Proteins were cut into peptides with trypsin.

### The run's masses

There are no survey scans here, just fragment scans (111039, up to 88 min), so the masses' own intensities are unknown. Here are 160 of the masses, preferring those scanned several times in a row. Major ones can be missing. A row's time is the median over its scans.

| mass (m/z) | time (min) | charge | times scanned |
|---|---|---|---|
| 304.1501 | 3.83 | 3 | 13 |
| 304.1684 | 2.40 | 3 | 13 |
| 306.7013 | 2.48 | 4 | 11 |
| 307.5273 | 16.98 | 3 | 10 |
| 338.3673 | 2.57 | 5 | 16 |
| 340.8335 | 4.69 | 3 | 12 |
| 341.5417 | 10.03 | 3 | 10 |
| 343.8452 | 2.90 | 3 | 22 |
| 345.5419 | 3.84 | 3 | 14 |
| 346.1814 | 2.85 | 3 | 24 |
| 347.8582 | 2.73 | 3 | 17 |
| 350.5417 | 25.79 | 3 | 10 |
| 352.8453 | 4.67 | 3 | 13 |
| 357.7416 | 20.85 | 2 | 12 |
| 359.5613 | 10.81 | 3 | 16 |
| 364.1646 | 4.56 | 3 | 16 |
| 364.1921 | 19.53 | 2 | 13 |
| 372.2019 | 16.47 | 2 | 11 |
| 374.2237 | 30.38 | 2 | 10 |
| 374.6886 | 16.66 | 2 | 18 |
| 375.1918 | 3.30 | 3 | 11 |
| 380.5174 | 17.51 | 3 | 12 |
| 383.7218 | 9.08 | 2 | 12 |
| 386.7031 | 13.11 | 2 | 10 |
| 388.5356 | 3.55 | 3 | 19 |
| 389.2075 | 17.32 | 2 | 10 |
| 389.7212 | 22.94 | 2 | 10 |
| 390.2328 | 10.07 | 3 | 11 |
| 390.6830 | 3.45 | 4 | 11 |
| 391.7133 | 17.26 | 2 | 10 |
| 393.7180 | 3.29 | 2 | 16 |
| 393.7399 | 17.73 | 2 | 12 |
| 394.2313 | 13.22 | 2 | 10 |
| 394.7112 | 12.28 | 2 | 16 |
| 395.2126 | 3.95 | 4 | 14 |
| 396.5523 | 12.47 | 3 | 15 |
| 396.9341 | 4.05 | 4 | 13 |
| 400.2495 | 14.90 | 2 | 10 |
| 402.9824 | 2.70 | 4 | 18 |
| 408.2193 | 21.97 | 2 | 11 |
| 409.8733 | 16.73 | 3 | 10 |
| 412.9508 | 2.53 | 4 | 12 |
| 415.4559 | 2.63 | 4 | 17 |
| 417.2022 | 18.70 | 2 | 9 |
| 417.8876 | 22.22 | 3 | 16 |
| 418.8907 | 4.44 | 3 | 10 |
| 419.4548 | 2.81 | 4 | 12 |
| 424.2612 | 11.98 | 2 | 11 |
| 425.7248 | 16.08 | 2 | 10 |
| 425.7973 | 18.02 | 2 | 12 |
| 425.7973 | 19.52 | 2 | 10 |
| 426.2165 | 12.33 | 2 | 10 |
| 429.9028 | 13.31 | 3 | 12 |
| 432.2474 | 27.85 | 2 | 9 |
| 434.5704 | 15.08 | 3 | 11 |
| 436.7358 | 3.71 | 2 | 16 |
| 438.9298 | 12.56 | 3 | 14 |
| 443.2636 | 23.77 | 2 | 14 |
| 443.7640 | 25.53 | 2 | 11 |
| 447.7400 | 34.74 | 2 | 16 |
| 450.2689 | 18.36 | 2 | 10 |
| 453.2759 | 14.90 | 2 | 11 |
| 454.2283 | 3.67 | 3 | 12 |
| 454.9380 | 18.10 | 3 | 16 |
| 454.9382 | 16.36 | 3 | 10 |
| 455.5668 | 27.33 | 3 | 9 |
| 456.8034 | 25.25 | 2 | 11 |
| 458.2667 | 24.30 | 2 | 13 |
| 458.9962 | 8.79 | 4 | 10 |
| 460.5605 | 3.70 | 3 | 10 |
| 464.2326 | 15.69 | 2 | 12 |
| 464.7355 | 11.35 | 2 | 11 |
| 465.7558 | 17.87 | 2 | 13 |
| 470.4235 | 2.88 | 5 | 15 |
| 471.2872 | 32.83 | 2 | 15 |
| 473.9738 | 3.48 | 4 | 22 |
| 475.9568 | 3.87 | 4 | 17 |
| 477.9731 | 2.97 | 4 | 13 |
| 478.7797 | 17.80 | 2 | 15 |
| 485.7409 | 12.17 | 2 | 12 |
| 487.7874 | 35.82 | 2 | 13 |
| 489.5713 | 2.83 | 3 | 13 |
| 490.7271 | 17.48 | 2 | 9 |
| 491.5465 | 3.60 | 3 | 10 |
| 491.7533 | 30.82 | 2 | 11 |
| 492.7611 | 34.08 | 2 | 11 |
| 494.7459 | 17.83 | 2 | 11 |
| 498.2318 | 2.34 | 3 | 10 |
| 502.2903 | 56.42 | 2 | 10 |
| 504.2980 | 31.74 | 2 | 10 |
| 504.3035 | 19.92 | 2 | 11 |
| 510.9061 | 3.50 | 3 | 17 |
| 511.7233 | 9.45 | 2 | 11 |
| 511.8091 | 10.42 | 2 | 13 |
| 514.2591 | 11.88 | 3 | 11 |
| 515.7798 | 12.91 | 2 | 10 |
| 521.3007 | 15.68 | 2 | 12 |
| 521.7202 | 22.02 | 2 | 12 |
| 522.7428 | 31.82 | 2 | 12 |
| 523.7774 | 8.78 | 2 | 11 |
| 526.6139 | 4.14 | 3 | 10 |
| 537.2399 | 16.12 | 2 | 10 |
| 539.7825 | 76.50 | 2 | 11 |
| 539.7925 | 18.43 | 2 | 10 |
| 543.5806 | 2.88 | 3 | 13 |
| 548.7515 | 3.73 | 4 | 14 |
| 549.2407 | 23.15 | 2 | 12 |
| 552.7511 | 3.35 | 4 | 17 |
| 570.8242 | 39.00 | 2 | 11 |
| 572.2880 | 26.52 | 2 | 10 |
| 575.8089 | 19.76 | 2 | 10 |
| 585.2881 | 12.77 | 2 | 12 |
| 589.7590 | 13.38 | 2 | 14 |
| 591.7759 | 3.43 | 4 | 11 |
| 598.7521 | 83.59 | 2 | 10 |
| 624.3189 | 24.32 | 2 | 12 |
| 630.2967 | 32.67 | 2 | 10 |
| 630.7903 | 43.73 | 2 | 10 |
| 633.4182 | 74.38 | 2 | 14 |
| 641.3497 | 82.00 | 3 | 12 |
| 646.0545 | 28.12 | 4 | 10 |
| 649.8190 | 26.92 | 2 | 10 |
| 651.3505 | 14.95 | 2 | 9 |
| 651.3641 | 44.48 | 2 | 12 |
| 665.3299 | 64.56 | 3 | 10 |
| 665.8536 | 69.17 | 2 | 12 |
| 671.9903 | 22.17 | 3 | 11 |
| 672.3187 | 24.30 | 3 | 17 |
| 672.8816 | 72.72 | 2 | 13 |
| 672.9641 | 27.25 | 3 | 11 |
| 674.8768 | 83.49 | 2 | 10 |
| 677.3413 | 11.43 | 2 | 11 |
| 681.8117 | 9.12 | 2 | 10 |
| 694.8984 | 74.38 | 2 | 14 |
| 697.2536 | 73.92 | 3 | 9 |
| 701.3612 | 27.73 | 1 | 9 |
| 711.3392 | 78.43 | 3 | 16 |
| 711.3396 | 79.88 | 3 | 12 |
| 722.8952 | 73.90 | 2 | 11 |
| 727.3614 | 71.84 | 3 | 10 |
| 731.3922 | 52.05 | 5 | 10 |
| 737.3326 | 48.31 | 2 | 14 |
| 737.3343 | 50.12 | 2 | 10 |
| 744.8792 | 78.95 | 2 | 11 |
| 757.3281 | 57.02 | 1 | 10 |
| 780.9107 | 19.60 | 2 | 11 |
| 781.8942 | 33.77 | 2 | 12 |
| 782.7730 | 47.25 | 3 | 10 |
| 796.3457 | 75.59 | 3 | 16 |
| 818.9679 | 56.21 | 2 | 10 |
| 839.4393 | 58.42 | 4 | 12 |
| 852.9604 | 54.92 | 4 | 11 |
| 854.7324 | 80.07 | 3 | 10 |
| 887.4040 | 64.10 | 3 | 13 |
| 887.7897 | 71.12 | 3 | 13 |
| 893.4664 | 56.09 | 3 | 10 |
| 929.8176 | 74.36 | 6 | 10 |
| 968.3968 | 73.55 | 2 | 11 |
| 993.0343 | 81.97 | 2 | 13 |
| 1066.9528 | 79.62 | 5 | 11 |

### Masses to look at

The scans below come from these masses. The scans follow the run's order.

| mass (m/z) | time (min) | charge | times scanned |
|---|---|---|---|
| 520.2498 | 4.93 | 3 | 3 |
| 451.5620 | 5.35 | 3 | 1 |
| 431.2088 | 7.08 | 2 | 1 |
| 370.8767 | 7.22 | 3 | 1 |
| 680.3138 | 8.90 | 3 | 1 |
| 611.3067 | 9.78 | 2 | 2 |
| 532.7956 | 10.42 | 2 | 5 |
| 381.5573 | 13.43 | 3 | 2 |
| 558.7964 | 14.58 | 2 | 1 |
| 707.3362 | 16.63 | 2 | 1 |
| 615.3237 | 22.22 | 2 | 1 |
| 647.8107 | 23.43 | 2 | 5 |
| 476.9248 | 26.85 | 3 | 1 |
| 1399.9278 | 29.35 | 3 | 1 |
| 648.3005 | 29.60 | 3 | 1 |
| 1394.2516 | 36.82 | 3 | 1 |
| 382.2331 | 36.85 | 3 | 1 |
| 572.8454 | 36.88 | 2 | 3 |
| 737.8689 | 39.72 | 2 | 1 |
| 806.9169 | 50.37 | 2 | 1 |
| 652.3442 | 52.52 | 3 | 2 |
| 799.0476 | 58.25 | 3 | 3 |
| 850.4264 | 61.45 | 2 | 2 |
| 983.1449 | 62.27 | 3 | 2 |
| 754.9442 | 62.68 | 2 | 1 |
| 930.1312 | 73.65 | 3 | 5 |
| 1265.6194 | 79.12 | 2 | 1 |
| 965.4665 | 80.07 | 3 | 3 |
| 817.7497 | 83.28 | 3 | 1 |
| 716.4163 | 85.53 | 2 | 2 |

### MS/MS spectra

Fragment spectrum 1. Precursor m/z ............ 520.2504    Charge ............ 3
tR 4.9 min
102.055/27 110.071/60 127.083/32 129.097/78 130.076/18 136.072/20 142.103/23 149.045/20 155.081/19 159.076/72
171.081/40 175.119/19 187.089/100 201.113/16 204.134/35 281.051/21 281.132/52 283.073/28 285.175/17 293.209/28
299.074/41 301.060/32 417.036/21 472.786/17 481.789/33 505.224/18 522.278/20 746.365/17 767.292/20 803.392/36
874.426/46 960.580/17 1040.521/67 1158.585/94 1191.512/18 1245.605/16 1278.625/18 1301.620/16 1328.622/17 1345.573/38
Ions assigned: 102.055 -> imm E | 159.076 -> a2+ | 204.134 -> y2+ | 505.224 -> y5+ | 746.365 -> y7+ | 803.392 -> y8+ | 874.426 -> y9+ | 1301.620 -> y14+
Proposed peptide: GEAGSP(ox)GIAGP(ox)KGEDGK (speculative)

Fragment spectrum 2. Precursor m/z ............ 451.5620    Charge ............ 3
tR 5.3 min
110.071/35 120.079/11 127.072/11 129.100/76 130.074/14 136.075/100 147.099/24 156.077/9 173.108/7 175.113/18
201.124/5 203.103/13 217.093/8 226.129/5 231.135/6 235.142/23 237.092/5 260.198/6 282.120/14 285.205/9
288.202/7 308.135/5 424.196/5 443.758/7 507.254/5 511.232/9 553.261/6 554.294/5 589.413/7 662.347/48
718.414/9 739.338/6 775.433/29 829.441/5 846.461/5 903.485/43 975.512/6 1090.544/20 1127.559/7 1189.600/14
Ions assigned: 136.075 -> imm Y | 235.142 -> a2+ | 260.198 -> y2+ | 718.414 -> y6+ | 829.441 -> y7-NH3+ | 846.461 -> y7+ | 975.512 -> y8+ | 1090.544 -> y9+ | 1189.600 -> y10+
Proposed peptide: YVDEQSKNELK (good)

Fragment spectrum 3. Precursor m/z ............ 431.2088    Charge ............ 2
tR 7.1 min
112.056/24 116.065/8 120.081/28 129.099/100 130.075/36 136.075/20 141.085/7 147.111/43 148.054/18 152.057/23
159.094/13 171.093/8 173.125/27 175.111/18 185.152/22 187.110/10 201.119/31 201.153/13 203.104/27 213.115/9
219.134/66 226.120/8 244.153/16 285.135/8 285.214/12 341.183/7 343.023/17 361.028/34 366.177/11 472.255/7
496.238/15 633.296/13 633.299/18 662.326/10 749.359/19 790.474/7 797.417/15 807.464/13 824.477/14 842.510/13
Ions assigned: 120.081 -> imm F | 147.111 -> y1+ | 366.177 -> b3+ | 496.238 -> y4+ | 633.299 -> y5+
Proposed peptide: DLHFSDK (good)

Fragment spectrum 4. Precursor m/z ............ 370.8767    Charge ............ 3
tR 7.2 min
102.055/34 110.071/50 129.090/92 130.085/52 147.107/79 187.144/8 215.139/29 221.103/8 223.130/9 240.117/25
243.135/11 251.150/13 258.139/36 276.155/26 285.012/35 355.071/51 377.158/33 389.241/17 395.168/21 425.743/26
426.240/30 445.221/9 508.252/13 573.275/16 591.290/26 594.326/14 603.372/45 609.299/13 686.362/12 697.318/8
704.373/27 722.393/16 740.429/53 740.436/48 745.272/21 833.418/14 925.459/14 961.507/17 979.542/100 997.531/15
Ions assigned: 102.055 -> imm E | 110.071 -> imm H | 130.085 -> y1-NH3+ | 215.139 -> a2+ | 243.135 -> b2+ | 276.155 -> y2+ | 377.158 -> int EQH-H2O | 389.241 -> y3+ | 395.168 -> int EQH | 425.743 -> y7-H2O++ | 426.240 -> y7-NH3++ | 508.252 -> b4+ | 603.372 -> y5+ | 704.373 -> b6-H2O+ | 740.429 -> y6+ | 997.531 -> y8+
Proposed peptide: IEQHLTLEK (firm)

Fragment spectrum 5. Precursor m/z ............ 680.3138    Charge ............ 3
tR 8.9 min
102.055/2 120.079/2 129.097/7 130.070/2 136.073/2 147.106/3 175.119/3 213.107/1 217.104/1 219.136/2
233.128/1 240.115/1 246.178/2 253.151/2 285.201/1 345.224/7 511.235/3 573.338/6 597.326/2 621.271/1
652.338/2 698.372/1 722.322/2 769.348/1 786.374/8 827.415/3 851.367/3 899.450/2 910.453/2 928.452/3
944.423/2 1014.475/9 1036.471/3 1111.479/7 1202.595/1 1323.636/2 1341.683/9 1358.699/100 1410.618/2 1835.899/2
Ions assigned: 102.055 -> imm E | 130.070 -> y2-NH3++ | 136.073 -> imm Y | 597.326 -> b5+ | 621.271 -> y5+ | 698.372 -> b6+ | 722.322 -> y6+ | 769.348 -> y13-H2O++ | 827.415 -> b7+ | 851.367 -> y7+ | 910.453 -> b8-H2O+ | 928.452 -> b8+ | 1111.479 -> y9+
Proposed peptide: KEEPITETPYETSEEEK (good)

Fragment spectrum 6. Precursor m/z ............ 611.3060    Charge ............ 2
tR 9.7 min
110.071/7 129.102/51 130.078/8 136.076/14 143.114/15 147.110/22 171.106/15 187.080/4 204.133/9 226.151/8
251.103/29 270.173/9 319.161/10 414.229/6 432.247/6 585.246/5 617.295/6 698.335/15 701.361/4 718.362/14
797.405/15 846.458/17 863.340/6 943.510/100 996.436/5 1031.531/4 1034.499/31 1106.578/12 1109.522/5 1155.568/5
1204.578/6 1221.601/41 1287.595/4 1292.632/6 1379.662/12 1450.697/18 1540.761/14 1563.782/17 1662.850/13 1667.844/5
Ions assigned: 129.102 -> y1-H2O+ | 136.076 -> imm Y | 147.110 -> y1+ | 251.103 -> a2+ | 698.335 -> int PKEDDL | 718.362 -> y6+ | 846.458 -> y7+ | 863.340 -> b7+ | 943.510 -> y8+ | 1106.578 -> y9+ | 1221.601 -> precursor+
Proposed peptide: DYPKEDDLVK (firm)

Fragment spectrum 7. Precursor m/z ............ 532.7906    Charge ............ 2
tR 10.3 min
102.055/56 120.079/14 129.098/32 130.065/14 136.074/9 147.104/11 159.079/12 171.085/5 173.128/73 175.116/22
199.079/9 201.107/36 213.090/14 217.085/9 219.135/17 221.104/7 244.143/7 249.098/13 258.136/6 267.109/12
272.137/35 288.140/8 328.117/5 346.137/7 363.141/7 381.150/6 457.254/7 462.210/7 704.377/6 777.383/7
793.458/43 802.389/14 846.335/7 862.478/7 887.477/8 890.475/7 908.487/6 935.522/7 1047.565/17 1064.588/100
Ions assigned: 102.055 -> a1+ | 249.098 -> b2-H2O+ | 267.109 -> b2+ | 363.141 -> b3-H2O+ | 381.150 -> b3+ | 462.210 -> b4-H2O+ | 802.389 -> b7-H2O+ | 935.522 -> y8+
Proposed peptide: EHNVKPDIL (fair)

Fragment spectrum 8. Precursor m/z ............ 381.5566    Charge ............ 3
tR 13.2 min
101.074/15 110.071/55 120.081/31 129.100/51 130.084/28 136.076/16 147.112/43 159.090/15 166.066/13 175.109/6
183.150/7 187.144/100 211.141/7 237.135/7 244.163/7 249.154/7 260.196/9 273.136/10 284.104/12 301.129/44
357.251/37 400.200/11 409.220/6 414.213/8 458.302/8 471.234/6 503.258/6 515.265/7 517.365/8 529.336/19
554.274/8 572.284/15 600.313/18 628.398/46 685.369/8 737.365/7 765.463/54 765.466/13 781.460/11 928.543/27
Ions assigned: 110.071 -> imm H | 130.084 -> y1-NH3+ | 136.076 -> imm Y | 147.112 -> y1+ | 187.144 -> a2+ | 237.135 -> int HV | 260.196 -> y2+ | 273.136 -> int YH-CO | 301.129 -> int YH | 357.251 -> y3+ | 400.200 -> int YHV | 409.220 -> int HVAT | 414.213 -> int IYH | 458.302 -> y4+ | 471.234 -> int YHVA | 515.265 -> b4+ | 529.336 -> y5+ | 628.398 -> y6+ | 685.369 -> b6+ | 765.463 -> y7+ | 928.543 -> y8+
Proposed peptide: TIYHVATPLK (firm)

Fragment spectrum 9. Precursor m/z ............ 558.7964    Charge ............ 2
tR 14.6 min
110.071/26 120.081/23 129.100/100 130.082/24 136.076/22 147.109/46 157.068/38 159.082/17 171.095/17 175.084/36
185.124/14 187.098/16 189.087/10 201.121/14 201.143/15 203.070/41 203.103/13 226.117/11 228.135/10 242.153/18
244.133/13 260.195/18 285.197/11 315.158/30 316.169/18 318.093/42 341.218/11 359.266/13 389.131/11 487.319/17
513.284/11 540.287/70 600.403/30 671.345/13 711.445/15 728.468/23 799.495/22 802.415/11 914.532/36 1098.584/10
Ions assigned: 203.070 -> b2+ | 260.195 -> y2+ | 318.093 -> b3+ | 341.218 -> int IQV | 359.266 -> y3+ | 389.131 -> b4+ | 487.319 -> y4+ | 600.403 -> y5+ | 711.445 -> y6-NH3+ | 728.468 -> y6+ | 799.495 -> y7+ | 914.532 -> y8+
Proposed peptide: SDDAQIQVIK (firm)

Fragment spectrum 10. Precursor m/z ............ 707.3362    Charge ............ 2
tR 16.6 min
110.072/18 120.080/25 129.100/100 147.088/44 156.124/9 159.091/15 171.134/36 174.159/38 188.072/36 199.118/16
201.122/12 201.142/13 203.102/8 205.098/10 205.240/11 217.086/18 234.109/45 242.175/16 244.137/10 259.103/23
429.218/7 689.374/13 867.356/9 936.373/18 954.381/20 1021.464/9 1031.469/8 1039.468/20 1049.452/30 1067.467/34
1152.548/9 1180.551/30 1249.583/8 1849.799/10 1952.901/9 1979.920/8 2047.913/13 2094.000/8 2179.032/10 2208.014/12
Ions assigned: no ion series assigned
Proposed peptide: no reliable match

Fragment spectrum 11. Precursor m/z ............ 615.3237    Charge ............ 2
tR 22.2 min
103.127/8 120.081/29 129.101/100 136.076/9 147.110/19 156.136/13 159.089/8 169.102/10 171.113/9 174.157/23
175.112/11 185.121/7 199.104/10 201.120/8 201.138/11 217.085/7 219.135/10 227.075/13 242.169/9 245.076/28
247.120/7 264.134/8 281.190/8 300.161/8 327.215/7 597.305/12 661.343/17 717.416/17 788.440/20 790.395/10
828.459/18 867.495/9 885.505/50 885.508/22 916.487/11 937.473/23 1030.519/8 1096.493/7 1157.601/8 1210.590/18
Ions assigned: 129.101 -> y1-H2O+ | 217.085 -> a2+ | 245.076 -> b2+ | 717.416 -> y6+ | 788.440 -> y7+ | 867.495 -> y8-H2O+ | 885.505 -> y8+
Proposed peptide: EDVPATVEQLK via the M+1 peak (good)

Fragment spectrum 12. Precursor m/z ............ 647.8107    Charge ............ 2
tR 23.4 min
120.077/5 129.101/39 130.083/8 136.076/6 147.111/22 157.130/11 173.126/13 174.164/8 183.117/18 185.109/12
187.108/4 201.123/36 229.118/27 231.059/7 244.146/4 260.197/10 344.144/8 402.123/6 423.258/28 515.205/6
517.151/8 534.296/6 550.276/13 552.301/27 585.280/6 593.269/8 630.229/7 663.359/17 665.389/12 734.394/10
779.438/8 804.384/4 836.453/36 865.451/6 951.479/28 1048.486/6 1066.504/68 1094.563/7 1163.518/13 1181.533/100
Ions assigned: 129.101 -> y1-H2O+ | 136.076 -> imm Y | 147.111 -> y1+ | 201.123 -> a2+ | 229.118 -> b2+ | 231.059 -> int DD | 260.197 -> y2+ | 344.144 -> b3+ | 402.123 -> int DDGN | 423.258 -> y3+ | 534.296 -> y4-H2O+ | 552.301 -> y4+ | 630.229 -> b6+ | 665.389 -> y5+ | 779.438 -> y6+ | 836.453 -> y7+ | 951.479 -> y8+ | 1048.486 -> y9-H2O+ | 1066.504 -> y9+ | 1163.518 -> y10-H2O+ | 1181.533 -> y10+
Proposed peptide: IDDDGNIEYLK (firm)

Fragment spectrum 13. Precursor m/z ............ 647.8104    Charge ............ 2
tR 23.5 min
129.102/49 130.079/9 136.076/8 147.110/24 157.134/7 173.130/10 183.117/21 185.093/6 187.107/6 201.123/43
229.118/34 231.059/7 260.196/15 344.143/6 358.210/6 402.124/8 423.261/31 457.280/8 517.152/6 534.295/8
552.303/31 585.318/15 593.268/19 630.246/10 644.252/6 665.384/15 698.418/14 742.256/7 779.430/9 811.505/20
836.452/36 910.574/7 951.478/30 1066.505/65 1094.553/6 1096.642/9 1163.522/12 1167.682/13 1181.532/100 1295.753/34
Same precursor as scan 12 and at about the same time. The peaks in common include that scan's y3+, y4+, y5+, y6+, y7+, y8+, y9+ and y10+.
Ions assigned: 129.102 -> y1-H2O+ | 136.076 -> imm Y | 147.110 -> y1+ | 201.123 -> a2+ | 229.118 -> b2+ | 231.059 -> int DD | 260.196 -> y2+ | 344.143 -> b3+ | 402.124 -> int DDGN | 423.261 -> y3+ | 534.295 -> y4-H2O+ | 552.303 -> y4+ | 665.384 -> y5+ | 779.430 -> y6+ | 836.452 -> y7+ | 951.478 -> y8+ | 1066.505 -> y9+ | 1163.522 -> y10-H2O+ | 1181.532 -> y10+
Proposed peptide: IDDDGNIEYLK (firm)

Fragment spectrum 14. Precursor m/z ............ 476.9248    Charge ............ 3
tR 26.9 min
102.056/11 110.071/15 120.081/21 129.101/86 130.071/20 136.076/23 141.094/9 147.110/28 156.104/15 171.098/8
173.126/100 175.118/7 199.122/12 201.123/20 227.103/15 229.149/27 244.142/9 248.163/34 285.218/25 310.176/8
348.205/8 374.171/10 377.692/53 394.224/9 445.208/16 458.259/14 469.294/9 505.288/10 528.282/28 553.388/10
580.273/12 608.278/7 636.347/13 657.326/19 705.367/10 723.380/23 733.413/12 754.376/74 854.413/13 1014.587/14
Ions assigned: no ion series assigned
Proposed peptide: none found

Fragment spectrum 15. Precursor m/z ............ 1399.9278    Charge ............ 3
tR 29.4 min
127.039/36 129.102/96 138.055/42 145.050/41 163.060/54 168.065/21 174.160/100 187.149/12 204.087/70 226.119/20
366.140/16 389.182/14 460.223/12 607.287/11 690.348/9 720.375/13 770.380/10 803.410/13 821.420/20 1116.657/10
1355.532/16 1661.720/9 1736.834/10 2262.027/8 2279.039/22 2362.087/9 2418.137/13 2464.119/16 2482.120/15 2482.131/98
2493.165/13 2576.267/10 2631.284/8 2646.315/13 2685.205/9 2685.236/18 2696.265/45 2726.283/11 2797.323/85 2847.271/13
Ions assigned: no ion series assigned
Proposed peptide: unknown

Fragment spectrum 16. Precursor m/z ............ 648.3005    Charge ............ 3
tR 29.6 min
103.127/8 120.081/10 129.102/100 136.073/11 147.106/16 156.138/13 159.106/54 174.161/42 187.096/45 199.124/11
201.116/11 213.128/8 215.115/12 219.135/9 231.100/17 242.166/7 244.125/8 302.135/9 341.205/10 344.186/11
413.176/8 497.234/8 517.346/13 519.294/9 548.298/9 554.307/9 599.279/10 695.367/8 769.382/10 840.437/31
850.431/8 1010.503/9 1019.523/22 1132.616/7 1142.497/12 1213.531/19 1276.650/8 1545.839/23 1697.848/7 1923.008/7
Ions assigned: 129.102 -> y1-H2O+ | 302.135 -> b3+ | 599.279 -> y5+ | 769.382 -> y7+ | 1142.497 -> y10+ | 1213.531 -> y11+
Proposed peptide: SVDVESIADEEAVAEHDK (good)

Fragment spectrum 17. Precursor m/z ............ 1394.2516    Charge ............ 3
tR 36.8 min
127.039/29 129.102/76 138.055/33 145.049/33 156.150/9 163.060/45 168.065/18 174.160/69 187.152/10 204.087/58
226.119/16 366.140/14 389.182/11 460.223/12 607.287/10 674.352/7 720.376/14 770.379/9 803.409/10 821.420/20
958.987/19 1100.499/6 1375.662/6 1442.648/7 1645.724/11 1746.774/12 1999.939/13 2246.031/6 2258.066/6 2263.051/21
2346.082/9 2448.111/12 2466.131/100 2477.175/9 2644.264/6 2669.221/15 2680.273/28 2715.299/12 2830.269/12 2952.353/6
Ions assigned: 129.102 -> y1-H2O+ | 138.055 -> ox HexNAc fragment | 168.065 -> ox HexNAc-2H2O | 204.087 -> ox HexNAc | 366.140 -> ox HexHexNAc | 389.182 -> int PQY | 460.223 -> int PQYA | 607.287 -> int PQYAF | 674.352 -> b6+ | 720.376 -> int PQYAFI | 770.379 -> y7+ | 803.409 -> b7-H2O+ | 821.420 -> b7+ | 1100.499 -> y10+ | 1442.648 -> y13+ | 2246.031 -> y20-NH3+ | 2263.051 -> y20+ | 2477.175 -> Y0+ | 2680.273 -> Y1+
Proposed peptide: TLPQYAFITPN(HexNAc2Hex8)MTNDGHDSNIK via the M+1 peak (good)

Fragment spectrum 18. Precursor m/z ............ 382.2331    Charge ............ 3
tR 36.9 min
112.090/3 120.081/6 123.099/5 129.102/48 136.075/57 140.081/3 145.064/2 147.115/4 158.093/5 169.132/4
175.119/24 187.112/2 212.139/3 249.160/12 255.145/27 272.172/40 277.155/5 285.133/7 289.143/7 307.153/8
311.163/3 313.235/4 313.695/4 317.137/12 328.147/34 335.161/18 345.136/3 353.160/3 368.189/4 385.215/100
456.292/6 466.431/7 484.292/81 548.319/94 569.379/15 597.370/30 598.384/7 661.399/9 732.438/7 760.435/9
Ions assigned: 136.075 -> imm Y | 158.093 -> y1-NH3+ | 175.119 -> y1+ | 249.160 -> int LY-CO | 255.145 -> y2-NH3+ | 272.172 -> y2+ | 277.155 -> int LY | 368.189 -> b3-NH3+ | 385.215 -> b3+ | 456.292 -> a4+ | 484.292 -> b4+ | 548.319 -> y4+ | 569.379 -> a5+ | 597.370 -> b5+ | 661.399 -> y5+ | 732.438 -> a6+ | 760.435 -> b6+
Proposed peptide: RIDVLYLPR (firm)

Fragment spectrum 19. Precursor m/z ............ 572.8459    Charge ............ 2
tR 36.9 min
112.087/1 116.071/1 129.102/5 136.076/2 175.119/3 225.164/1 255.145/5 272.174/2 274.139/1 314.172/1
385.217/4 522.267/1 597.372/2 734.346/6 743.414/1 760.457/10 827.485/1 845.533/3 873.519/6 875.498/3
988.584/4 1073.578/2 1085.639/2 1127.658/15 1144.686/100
The same neutral mass as scan 18, at another charge and at about the same time. Recurring here: scan 18's b3+, b5+, y1+ and y2+.
Ions assigned: 112.087 -> imm R-NH3 | 136.076 -> imm Y | 175.119 -> y1+ | 255.145 -> y2-NH3+ | 272.174 -> y2+ | 385.217 -> b3+ | 597.372 -> b5+ | 743.414 -> b6-NH3+ | 873.519 -> b7+ | 875.498 -> y7+ | 988.584 -> y8+ | 1144.686 -> precursor+
Proposed peptide: RIDVLYLPR (firm)

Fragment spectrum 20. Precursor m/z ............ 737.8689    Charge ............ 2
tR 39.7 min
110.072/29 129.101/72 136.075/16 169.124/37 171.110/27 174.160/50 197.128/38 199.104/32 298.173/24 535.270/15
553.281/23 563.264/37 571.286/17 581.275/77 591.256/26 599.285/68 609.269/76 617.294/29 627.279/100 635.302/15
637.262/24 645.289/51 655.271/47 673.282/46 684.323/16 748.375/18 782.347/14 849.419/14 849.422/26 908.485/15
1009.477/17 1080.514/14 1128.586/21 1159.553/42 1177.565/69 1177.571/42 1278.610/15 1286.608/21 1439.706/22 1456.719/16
Ions assigned: 110.072 -> imm H | 136.075 -> imm Y | 197.128 -> b2+ | 298.173 -> b3+ | 782.347 -> y6+ | 908.485 -> b9+ | 1009.477 -> y8+ | 1080.514 -> y9+ | 1128.586 -> b11-H2O+ | 1159.553 -> y10-H2O+ | 1177.565 -> y10+ | 1278.610 -> y11+
Proposed peptide: VPTPANITNHTYF (firm)

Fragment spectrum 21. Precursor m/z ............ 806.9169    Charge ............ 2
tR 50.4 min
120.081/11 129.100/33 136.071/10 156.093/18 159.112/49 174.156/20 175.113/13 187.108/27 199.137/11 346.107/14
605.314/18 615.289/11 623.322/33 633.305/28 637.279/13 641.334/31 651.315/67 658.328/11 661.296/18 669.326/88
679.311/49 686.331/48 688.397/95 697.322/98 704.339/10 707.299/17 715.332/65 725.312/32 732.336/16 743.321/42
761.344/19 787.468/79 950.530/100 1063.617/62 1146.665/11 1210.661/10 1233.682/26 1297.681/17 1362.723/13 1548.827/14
Ions assigned: 159.112 -> a2+ | 187.108 -> b2+ | 688.397 -> y6+ | 787.468 -> y7+ | 950.530 -> y8+ | 1063.617 -> y9+ | 1210.661 -> y10+ | 1233.682 -> y11-CH4SO+ | 1297.681 -> y11+ | 1362.723 -> y12-CH4SO+
Proposed peptide: SVESM(ox)LYVGTILER (firm)

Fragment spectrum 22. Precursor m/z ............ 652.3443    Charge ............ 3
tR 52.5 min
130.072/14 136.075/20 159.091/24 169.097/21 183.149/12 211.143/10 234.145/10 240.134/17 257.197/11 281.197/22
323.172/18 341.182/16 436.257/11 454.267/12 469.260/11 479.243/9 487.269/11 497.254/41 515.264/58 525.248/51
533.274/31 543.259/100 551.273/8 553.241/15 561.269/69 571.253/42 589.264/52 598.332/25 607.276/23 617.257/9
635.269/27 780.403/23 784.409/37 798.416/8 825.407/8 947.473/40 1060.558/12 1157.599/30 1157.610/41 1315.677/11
Ions assigned: 136.075 -> imm Y | 159.091 -> imm W | 169.097 -> b2+ | 234.145 -> y2+ | 240.134 -> b3+ | 323.172 -> b4-H2O+ | 341.182 -> b4+ | 436.257 -> b5-H2O+ | 454.267 -> b5+ | 598.332 -> y6+ | 780.403 -> b8-H2O+ | 784.409 -> y7+ | 798.416 -> b8+ | 947.473 -> y8+ | 1060.558 -> y9+ | 1157.610 -> y10+ | 1315.677 -> y12+
Proposed peptide: PAATIWGTPLYWGHAVSK (firm)

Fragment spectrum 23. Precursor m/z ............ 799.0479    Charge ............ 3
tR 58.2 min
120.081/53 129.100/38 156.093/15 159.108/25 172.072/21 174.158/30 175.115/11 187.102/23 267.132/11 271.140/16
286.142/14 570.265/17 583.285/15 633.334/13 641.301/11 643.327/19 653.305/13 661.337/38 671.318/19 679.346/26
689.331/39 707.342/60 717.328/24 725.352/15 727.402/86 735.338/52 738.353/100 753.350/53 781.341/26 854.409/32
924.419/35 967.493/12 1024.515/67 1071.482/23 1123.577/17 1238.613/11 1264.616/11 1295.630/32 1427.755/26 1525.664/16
Ions assigned: 120.081 -> imm F | 172.072 -> b2+ | 271.140 -> b3+ | 570.265 -> y5+ | 583.285 -> int PATNAQ | 641.301 -> y6+ | 738.353 -> y7+ | 924.419 -> y9+ | 1071.482 -> y10+
Proposed peptide: GNVFANYSTGSILFGEPATNAQH (good)

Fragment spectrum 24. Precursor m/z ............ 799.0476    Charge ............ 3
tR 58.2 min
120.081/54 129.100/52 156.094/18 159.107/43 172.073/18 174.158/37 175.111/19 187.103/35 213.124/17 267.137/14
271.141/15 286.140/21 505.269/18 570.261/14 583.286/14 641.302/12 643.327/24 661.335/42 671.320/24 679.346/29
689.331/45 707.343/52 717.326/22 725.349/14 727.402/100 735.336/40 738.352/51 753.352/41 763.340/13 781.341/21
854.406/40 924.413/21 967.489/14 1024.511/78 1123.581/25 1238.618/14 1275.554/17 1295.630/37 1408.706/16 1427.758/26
Same precursor as scan 23 and at about the same time. The peaks in common include that scan's b2+, b3+, y5+, y6+, y7+ and y9+.
Ions assigned: 120.081 -> imm F | 172.073 -> b2+ | 271.141 -> b3+ | 570.261 -> y5+ | 641.302 -> y6+ | 738.352 -> y7+ | 924.413 -> y9+
Proposed peptide: GNVFANYSTGSILFGEPATNAQH (good)

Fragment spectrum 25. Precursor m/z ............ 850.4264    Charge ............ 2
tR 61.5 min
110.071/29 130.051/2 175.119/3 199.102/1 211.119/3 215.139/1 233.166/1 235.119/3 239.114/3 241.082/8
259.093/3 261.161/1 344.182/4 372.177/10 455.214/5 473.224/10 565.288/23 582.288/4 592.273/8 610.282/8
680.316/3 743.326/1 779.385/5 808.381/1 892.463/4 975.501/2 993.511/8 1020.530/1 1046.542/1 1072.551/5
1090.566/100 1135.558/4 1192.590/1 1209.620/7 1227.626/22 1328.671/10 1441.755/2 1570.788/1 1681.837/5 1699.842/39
Ions assigned: 110.071 -> imm H | 130.051 -> b1+ | 175.119 -> y1+ | 211.119 -> int TH-CO | 215.139 -> int LT | 235.119 -> int HP | 239.114 -> int TH | 241.082 -> b2-H2O+ | 259.093 -> b2+ | 344.182 -> a3+ | 372.177 -> b3+ | 455.214 -> b4-H2O+ | 473.224 -> b4+ | 565.288 -> y4+ | 582.288 -> a5+ | 592.273 -> b5-H2O+ | 610.282 -> b5+ | 680.316 -> y5+ | 779.385 -> y6+ | 808.381 -> b7+ | 892.463 -> y7+ | 975.501 -> y8-H2O+ | 993.511 -> y8+ | 1020.530 -> b9+ | 1072.551 -> y9-H2O+ | 1090.566 -> y9+ | 1135.558 -> b10+ | 1192.590 -> b11+ | 1209.620 -> y10-H2O+ | 1227.626 -> y10+ | 1328.671 -> y11+ | 1441.755 -> y12+ | 1570.788 -> y13+ | 1699.842 -> precursor+
Proposed peptide: (ac)-SELTHPTIVDGWFR (firm)

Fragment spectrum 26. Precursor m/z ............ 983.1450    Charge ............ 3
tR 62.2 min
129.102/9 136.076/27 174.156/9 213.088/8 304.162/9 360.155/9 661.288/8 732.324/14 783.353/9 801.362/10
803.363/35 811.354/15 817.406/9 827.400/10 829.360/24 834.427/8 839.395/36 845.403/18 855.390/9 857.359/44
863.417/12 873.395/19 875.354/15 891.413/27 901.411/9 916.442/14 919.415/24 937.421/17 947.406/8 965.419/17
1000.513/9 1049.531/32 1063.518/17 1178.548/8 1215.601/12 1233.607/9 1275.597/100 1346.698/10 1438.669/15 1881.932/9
Ions assigned: 136.076 -> imm Y | 213.088 -> int PD | 304.162 -> y2+ | 360.155 -> int PDF | 661.288 -> y5+ | 732.324 -> y6+ | 801.362 -> y13++ | 803.363 -> y7+ | 839.395 -> b7+ | 901.411 -> y15++ | 916.442 -> y8+ | 919.415 -> b8-NH3+ | 1049.531 -> b9+ | 1063.518 -> y9+ | 1178.548 -> y10+ | 1215.601 -> b11-H2O+ | 1233.607 -> b11+ | 1275.597 -> y11+ | 1346.698 -> b12+ | 1438.669 -> y12+
Proposed peptide: KEMSTYVPLPSIYYPDFIAANQDER (firm)

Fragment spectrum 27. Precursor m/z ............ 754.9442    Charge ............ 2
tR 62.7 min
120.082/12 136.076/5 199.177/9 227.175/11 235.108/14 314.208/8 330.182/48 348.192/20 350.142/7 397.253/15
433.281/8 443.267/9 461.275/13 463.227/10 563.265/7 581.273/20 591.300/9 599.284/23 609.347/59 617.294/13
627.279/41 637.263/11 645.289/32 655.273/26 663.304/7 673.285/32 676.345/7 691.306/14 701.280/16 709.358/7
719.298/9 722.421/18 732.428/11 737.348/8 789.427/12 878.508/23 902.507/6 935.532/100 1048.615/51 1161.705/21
Ions assigned: 120.082 -> imm F | 227.175 -> int IL | 235.108 -> b2+ | 314.208 -> int SIL | 330.182 -> b3-H2O+ | 348.192 -> b3+ | 397.253 -> y3+ | 433.281 -> a4+ | 443.267 -> b4-H2O+ | 461.275 -> b4+ | 463.227 -> int IPDH | 722.421 -> y6+ | 878.508 -> y8+ | 935.532 -> y9+ | 1048.615 -> y10+ | 1161.705 -> y11+
Proposed peptide: FSILLGGVIPDHLK (firm)

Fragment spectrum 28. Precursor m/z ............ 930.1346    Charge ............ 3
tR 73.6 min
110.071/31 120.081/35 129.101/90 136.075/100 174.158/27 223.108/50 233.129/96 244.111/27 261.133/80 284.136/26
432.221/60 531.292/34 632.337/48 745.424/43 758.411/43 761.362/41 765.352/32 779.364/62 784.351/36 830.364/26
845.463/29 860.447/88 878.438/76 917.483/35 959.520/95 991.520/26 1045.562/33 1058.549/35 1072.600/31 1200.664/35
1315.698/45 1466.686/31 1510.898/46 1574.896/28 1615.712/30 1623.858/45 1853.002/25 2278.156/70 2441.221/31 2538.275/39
Ions assigned: 136.075 -> imm Y | 223.108 -> a2+ | 432.221 -> y4+ | 531.292 -> y5+ | 632.337 -> y6+ | 745.424 -> y7+ | 860.447 -> y8+ | 959.520 -> y9+ | 1072.600 -> y10+ | 1200.664 -> y11+ | 1315.698 -> y12+ | 2278.156 -> y20+ | 2441.221 -> y21+ | 2538.275 -> y22+
Proposed peptide: YSPYYNTIDDLKDQIVDLTVGNNK (good)

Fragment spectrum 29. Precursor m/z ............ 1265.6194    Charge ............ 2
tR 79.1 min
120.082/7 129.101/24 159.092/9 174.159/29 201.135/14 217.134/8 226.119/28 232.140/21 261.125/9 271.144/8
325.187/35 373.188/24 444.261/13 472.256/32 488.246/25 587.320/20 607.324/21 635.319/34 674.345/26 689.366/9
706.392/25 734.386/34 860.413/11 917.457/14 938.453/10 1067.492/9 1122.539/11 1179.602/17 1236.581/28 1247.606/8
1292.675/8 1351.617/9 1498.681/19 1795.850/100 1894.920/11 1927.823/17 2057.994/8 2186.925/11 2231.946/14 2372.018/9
Ions assigned: 120.082 -> imm F | 217.134 -> a2+ | 226.119 -> int PQ | 232.140 -> y2+ | 325.187 -> int PQV | 373.188 -> b3+ | 444.261 -> a4+ | 472.256 -> b4+ | 587.320 -> int PQVYV | 607.324 -> a5+ | 635.319 -> b5+ | 674.345 -> y6+ | 706.392 -> a6+ | 734.386 -> b6+ | 860.413 -> y8+ | 1122.539 -> y10+ | 1236.581 -> y11+ | 1351.617 -> y12+ | 1498.681 -> y13+ | 1795.850 -> y16+ | 1894.920 -> y17+ | 2057.994 -> y18+
Proposed peptide: FPQVYVPTVFDNYVADVEVDGR via the M+1 peak (firm)

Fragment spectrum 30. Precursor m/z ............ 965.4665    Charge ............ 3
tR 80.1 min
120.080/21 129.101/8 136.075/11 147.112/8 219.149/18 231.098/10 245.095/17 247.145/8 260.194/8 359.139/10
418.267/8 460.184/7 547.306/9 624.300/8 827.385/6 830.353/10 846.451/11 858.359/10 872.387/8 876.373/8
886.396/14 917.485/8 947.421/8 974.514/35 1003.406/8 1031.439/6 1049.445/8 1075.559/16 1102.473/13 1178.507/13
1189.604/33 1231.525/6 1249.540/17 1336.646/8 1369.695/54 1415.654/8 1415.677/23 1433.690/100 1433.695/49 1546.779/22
Ions assigned: 120.080 -> imm F | 129.101 -> y1-H2O+ | 136.075 -> imm Y | 147.112 -> y1+ | 219.149 -> a2+ | 231.098 -> int TE | 245.095 -> int PM(ox) | 247.145 -> b2+ | 260.194 -> y2+ | 359.139 -> int PM(ox)N | 418.267 -> y4+ | 460.184 -> int PM(ox)NT | 547.306 -> y5+ | 624.300 -> b5+ | 846.451 -> y8+ | 886.396 -> b7+ | 917.485 -> y9+ | 974.514 -> y10+ | 1031.439 -> b8-H2O+ | 1049.445 -> b8+ | 1075.559 -> y11+ | 1178.507 -> b9+ | 1189.604 -> y12+ | 1231.525 -> b10-H2O+ | 1249.540 -> b10+ | 1336.646 -> y13+ | 1369.695 -> y14-CH4SO+ | 1415.677 -> y14-H2O+ | 1433.695 -> y14+ | 1546.779 -> y15+
Proposed peptide: FVTEFFDYEAVLPM(ox)NTGAEAVESALK (firm)

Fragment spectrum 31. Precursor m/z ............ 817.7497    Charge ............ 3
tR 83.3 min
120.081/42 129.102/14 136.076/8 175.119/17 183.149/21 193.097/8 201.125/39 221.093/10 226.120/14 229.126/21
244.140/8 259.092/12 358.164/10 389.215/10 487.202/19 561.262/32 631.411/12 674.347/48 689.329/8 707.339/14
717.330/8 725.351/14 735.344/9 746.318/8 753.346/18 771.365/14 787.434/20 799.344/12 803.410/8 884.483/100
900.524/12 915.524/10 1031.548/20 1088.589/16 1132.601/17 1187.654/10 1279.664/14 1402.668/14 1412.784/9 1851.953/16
Ions assigned: 120.081 -> imm F | 175.119 -> y1+ | 201.125 -> a2+ | 259.092 -> int EE | 358.164 -> b3+ | 389.215 -> y3+ | 487.202 -> b4+ | 561.262 -> y5+ | 674.347 -> y6+ | 787.434 -> y7+ | 884.483 -> y8+ | 1031.548 -> y9+ | 1132.601 -> y10+ | 1279.664 -> y11+ | 1402.668 -> b12-H2O+ | 1851.953 -> y16+
Proposed peptide: DIEEISELDKFTFPIIGDVDR (firm)

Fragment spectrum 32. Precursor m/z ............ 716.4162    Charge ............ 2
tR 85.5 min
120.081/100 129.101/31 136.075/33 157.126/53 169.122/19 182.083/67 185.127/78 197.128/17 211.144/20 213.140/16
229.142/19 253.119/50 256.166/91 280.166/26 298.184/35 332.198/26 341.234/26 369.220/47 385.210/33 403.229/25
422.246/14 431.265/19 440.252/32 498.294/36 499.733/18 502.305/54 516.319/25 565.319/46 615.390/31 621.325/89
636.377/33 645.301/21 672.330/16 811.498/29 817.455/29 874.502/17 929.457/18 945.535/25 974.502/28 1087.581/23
Ions assigned: 120.081 -> imm F | 136.075 -> imm Y | 182.083 -> y1+ | 185.127 -> b2+ | 197.128 -> int VP | 253.119 -> y2+ | 256.166 -> b3+ | 332.198 -> int AIF | 431.265 -> int AIFV | 440.252 -> int PSLAA | 516.319 -> b5+ | 615.390 -> b6+ | 621.325 -> y6+ | 811.498 -> b8+ | 817.455 -> y8+
Proposed peptide: ALAIFVPVPSLAAY (firm)

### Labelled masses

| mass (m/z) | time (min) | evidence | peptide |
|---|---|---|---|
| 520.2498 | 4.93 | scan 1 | GEAGSP(ox)GIAGP(ox)KGEDGK (only a guess) |
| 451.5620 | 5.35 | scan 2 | YVDEQSKNELK |
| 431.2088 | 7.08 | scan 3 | DLHFSDK |
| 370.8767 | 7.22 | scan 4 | IEQHLTLEK |
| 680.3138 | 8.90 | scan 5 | KEEPITETPYETSEEEK |
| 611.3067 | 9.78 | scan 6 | DYPKEDDLVK |
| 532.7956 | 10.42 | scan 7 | EHNVKPDIL (uncertain) |
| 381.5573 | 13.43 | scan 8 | TIYHVATPLK |
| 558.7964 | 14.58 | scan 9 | SDDAQIQVIK |
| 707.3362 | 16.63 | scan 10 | no label |
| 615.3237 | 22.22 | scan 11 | EDVPATVEQLK via the M+1 peak |
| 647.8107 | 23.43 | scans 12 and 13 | IDDDGNIEYLK |
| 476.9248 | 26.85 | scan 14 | no label |
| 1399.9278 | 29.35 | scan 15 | no label |
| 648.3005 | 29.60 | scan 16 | SVDVESIADEEAVAEHDK |
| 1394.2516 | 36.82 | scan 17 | TLPQYAFITPN(HexNAc2Hex8)MTNDGHDSNIK via the M+1 peak |
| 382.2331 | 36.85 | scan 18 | RIDVLYLPR |
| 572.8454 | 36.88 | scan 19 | RIDVLYLPR |
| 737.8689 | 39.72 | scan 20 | VPTPANITNHTYF |
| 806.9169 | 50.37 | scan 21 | SVESM(ox)LYVGTILER |
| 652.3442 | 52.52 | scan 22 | PAATIWGTPLYWGHAVSK |
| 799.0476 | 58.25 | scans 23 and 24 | GNVFANYSTGSILFGEPATNAQH |
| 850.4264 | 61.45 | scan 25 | (ac)-SELTHPTIVDGWFR |
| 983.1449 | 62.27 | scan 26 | KEMSTYVPLPSIYYPDFIAANQDER |
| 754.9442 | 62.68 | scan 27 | FSILLGGVIPDHLK |
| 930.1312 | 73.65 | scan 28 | YSPYYNTIDDLKDQIVDLTVGNNK |
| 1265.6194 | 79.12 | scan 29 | FPQVYVPTVFDNYVADVEVDGR via the M+1 peak |
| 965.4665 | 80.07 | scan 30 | FVTEFFDYEAVLPM(ox)NTGAEAVESALK |
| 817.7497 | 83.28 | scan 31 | DIEEISELDKFTFPIIGDVDR |
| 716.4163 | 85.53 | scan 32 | ALAIFVPVPSLAAY |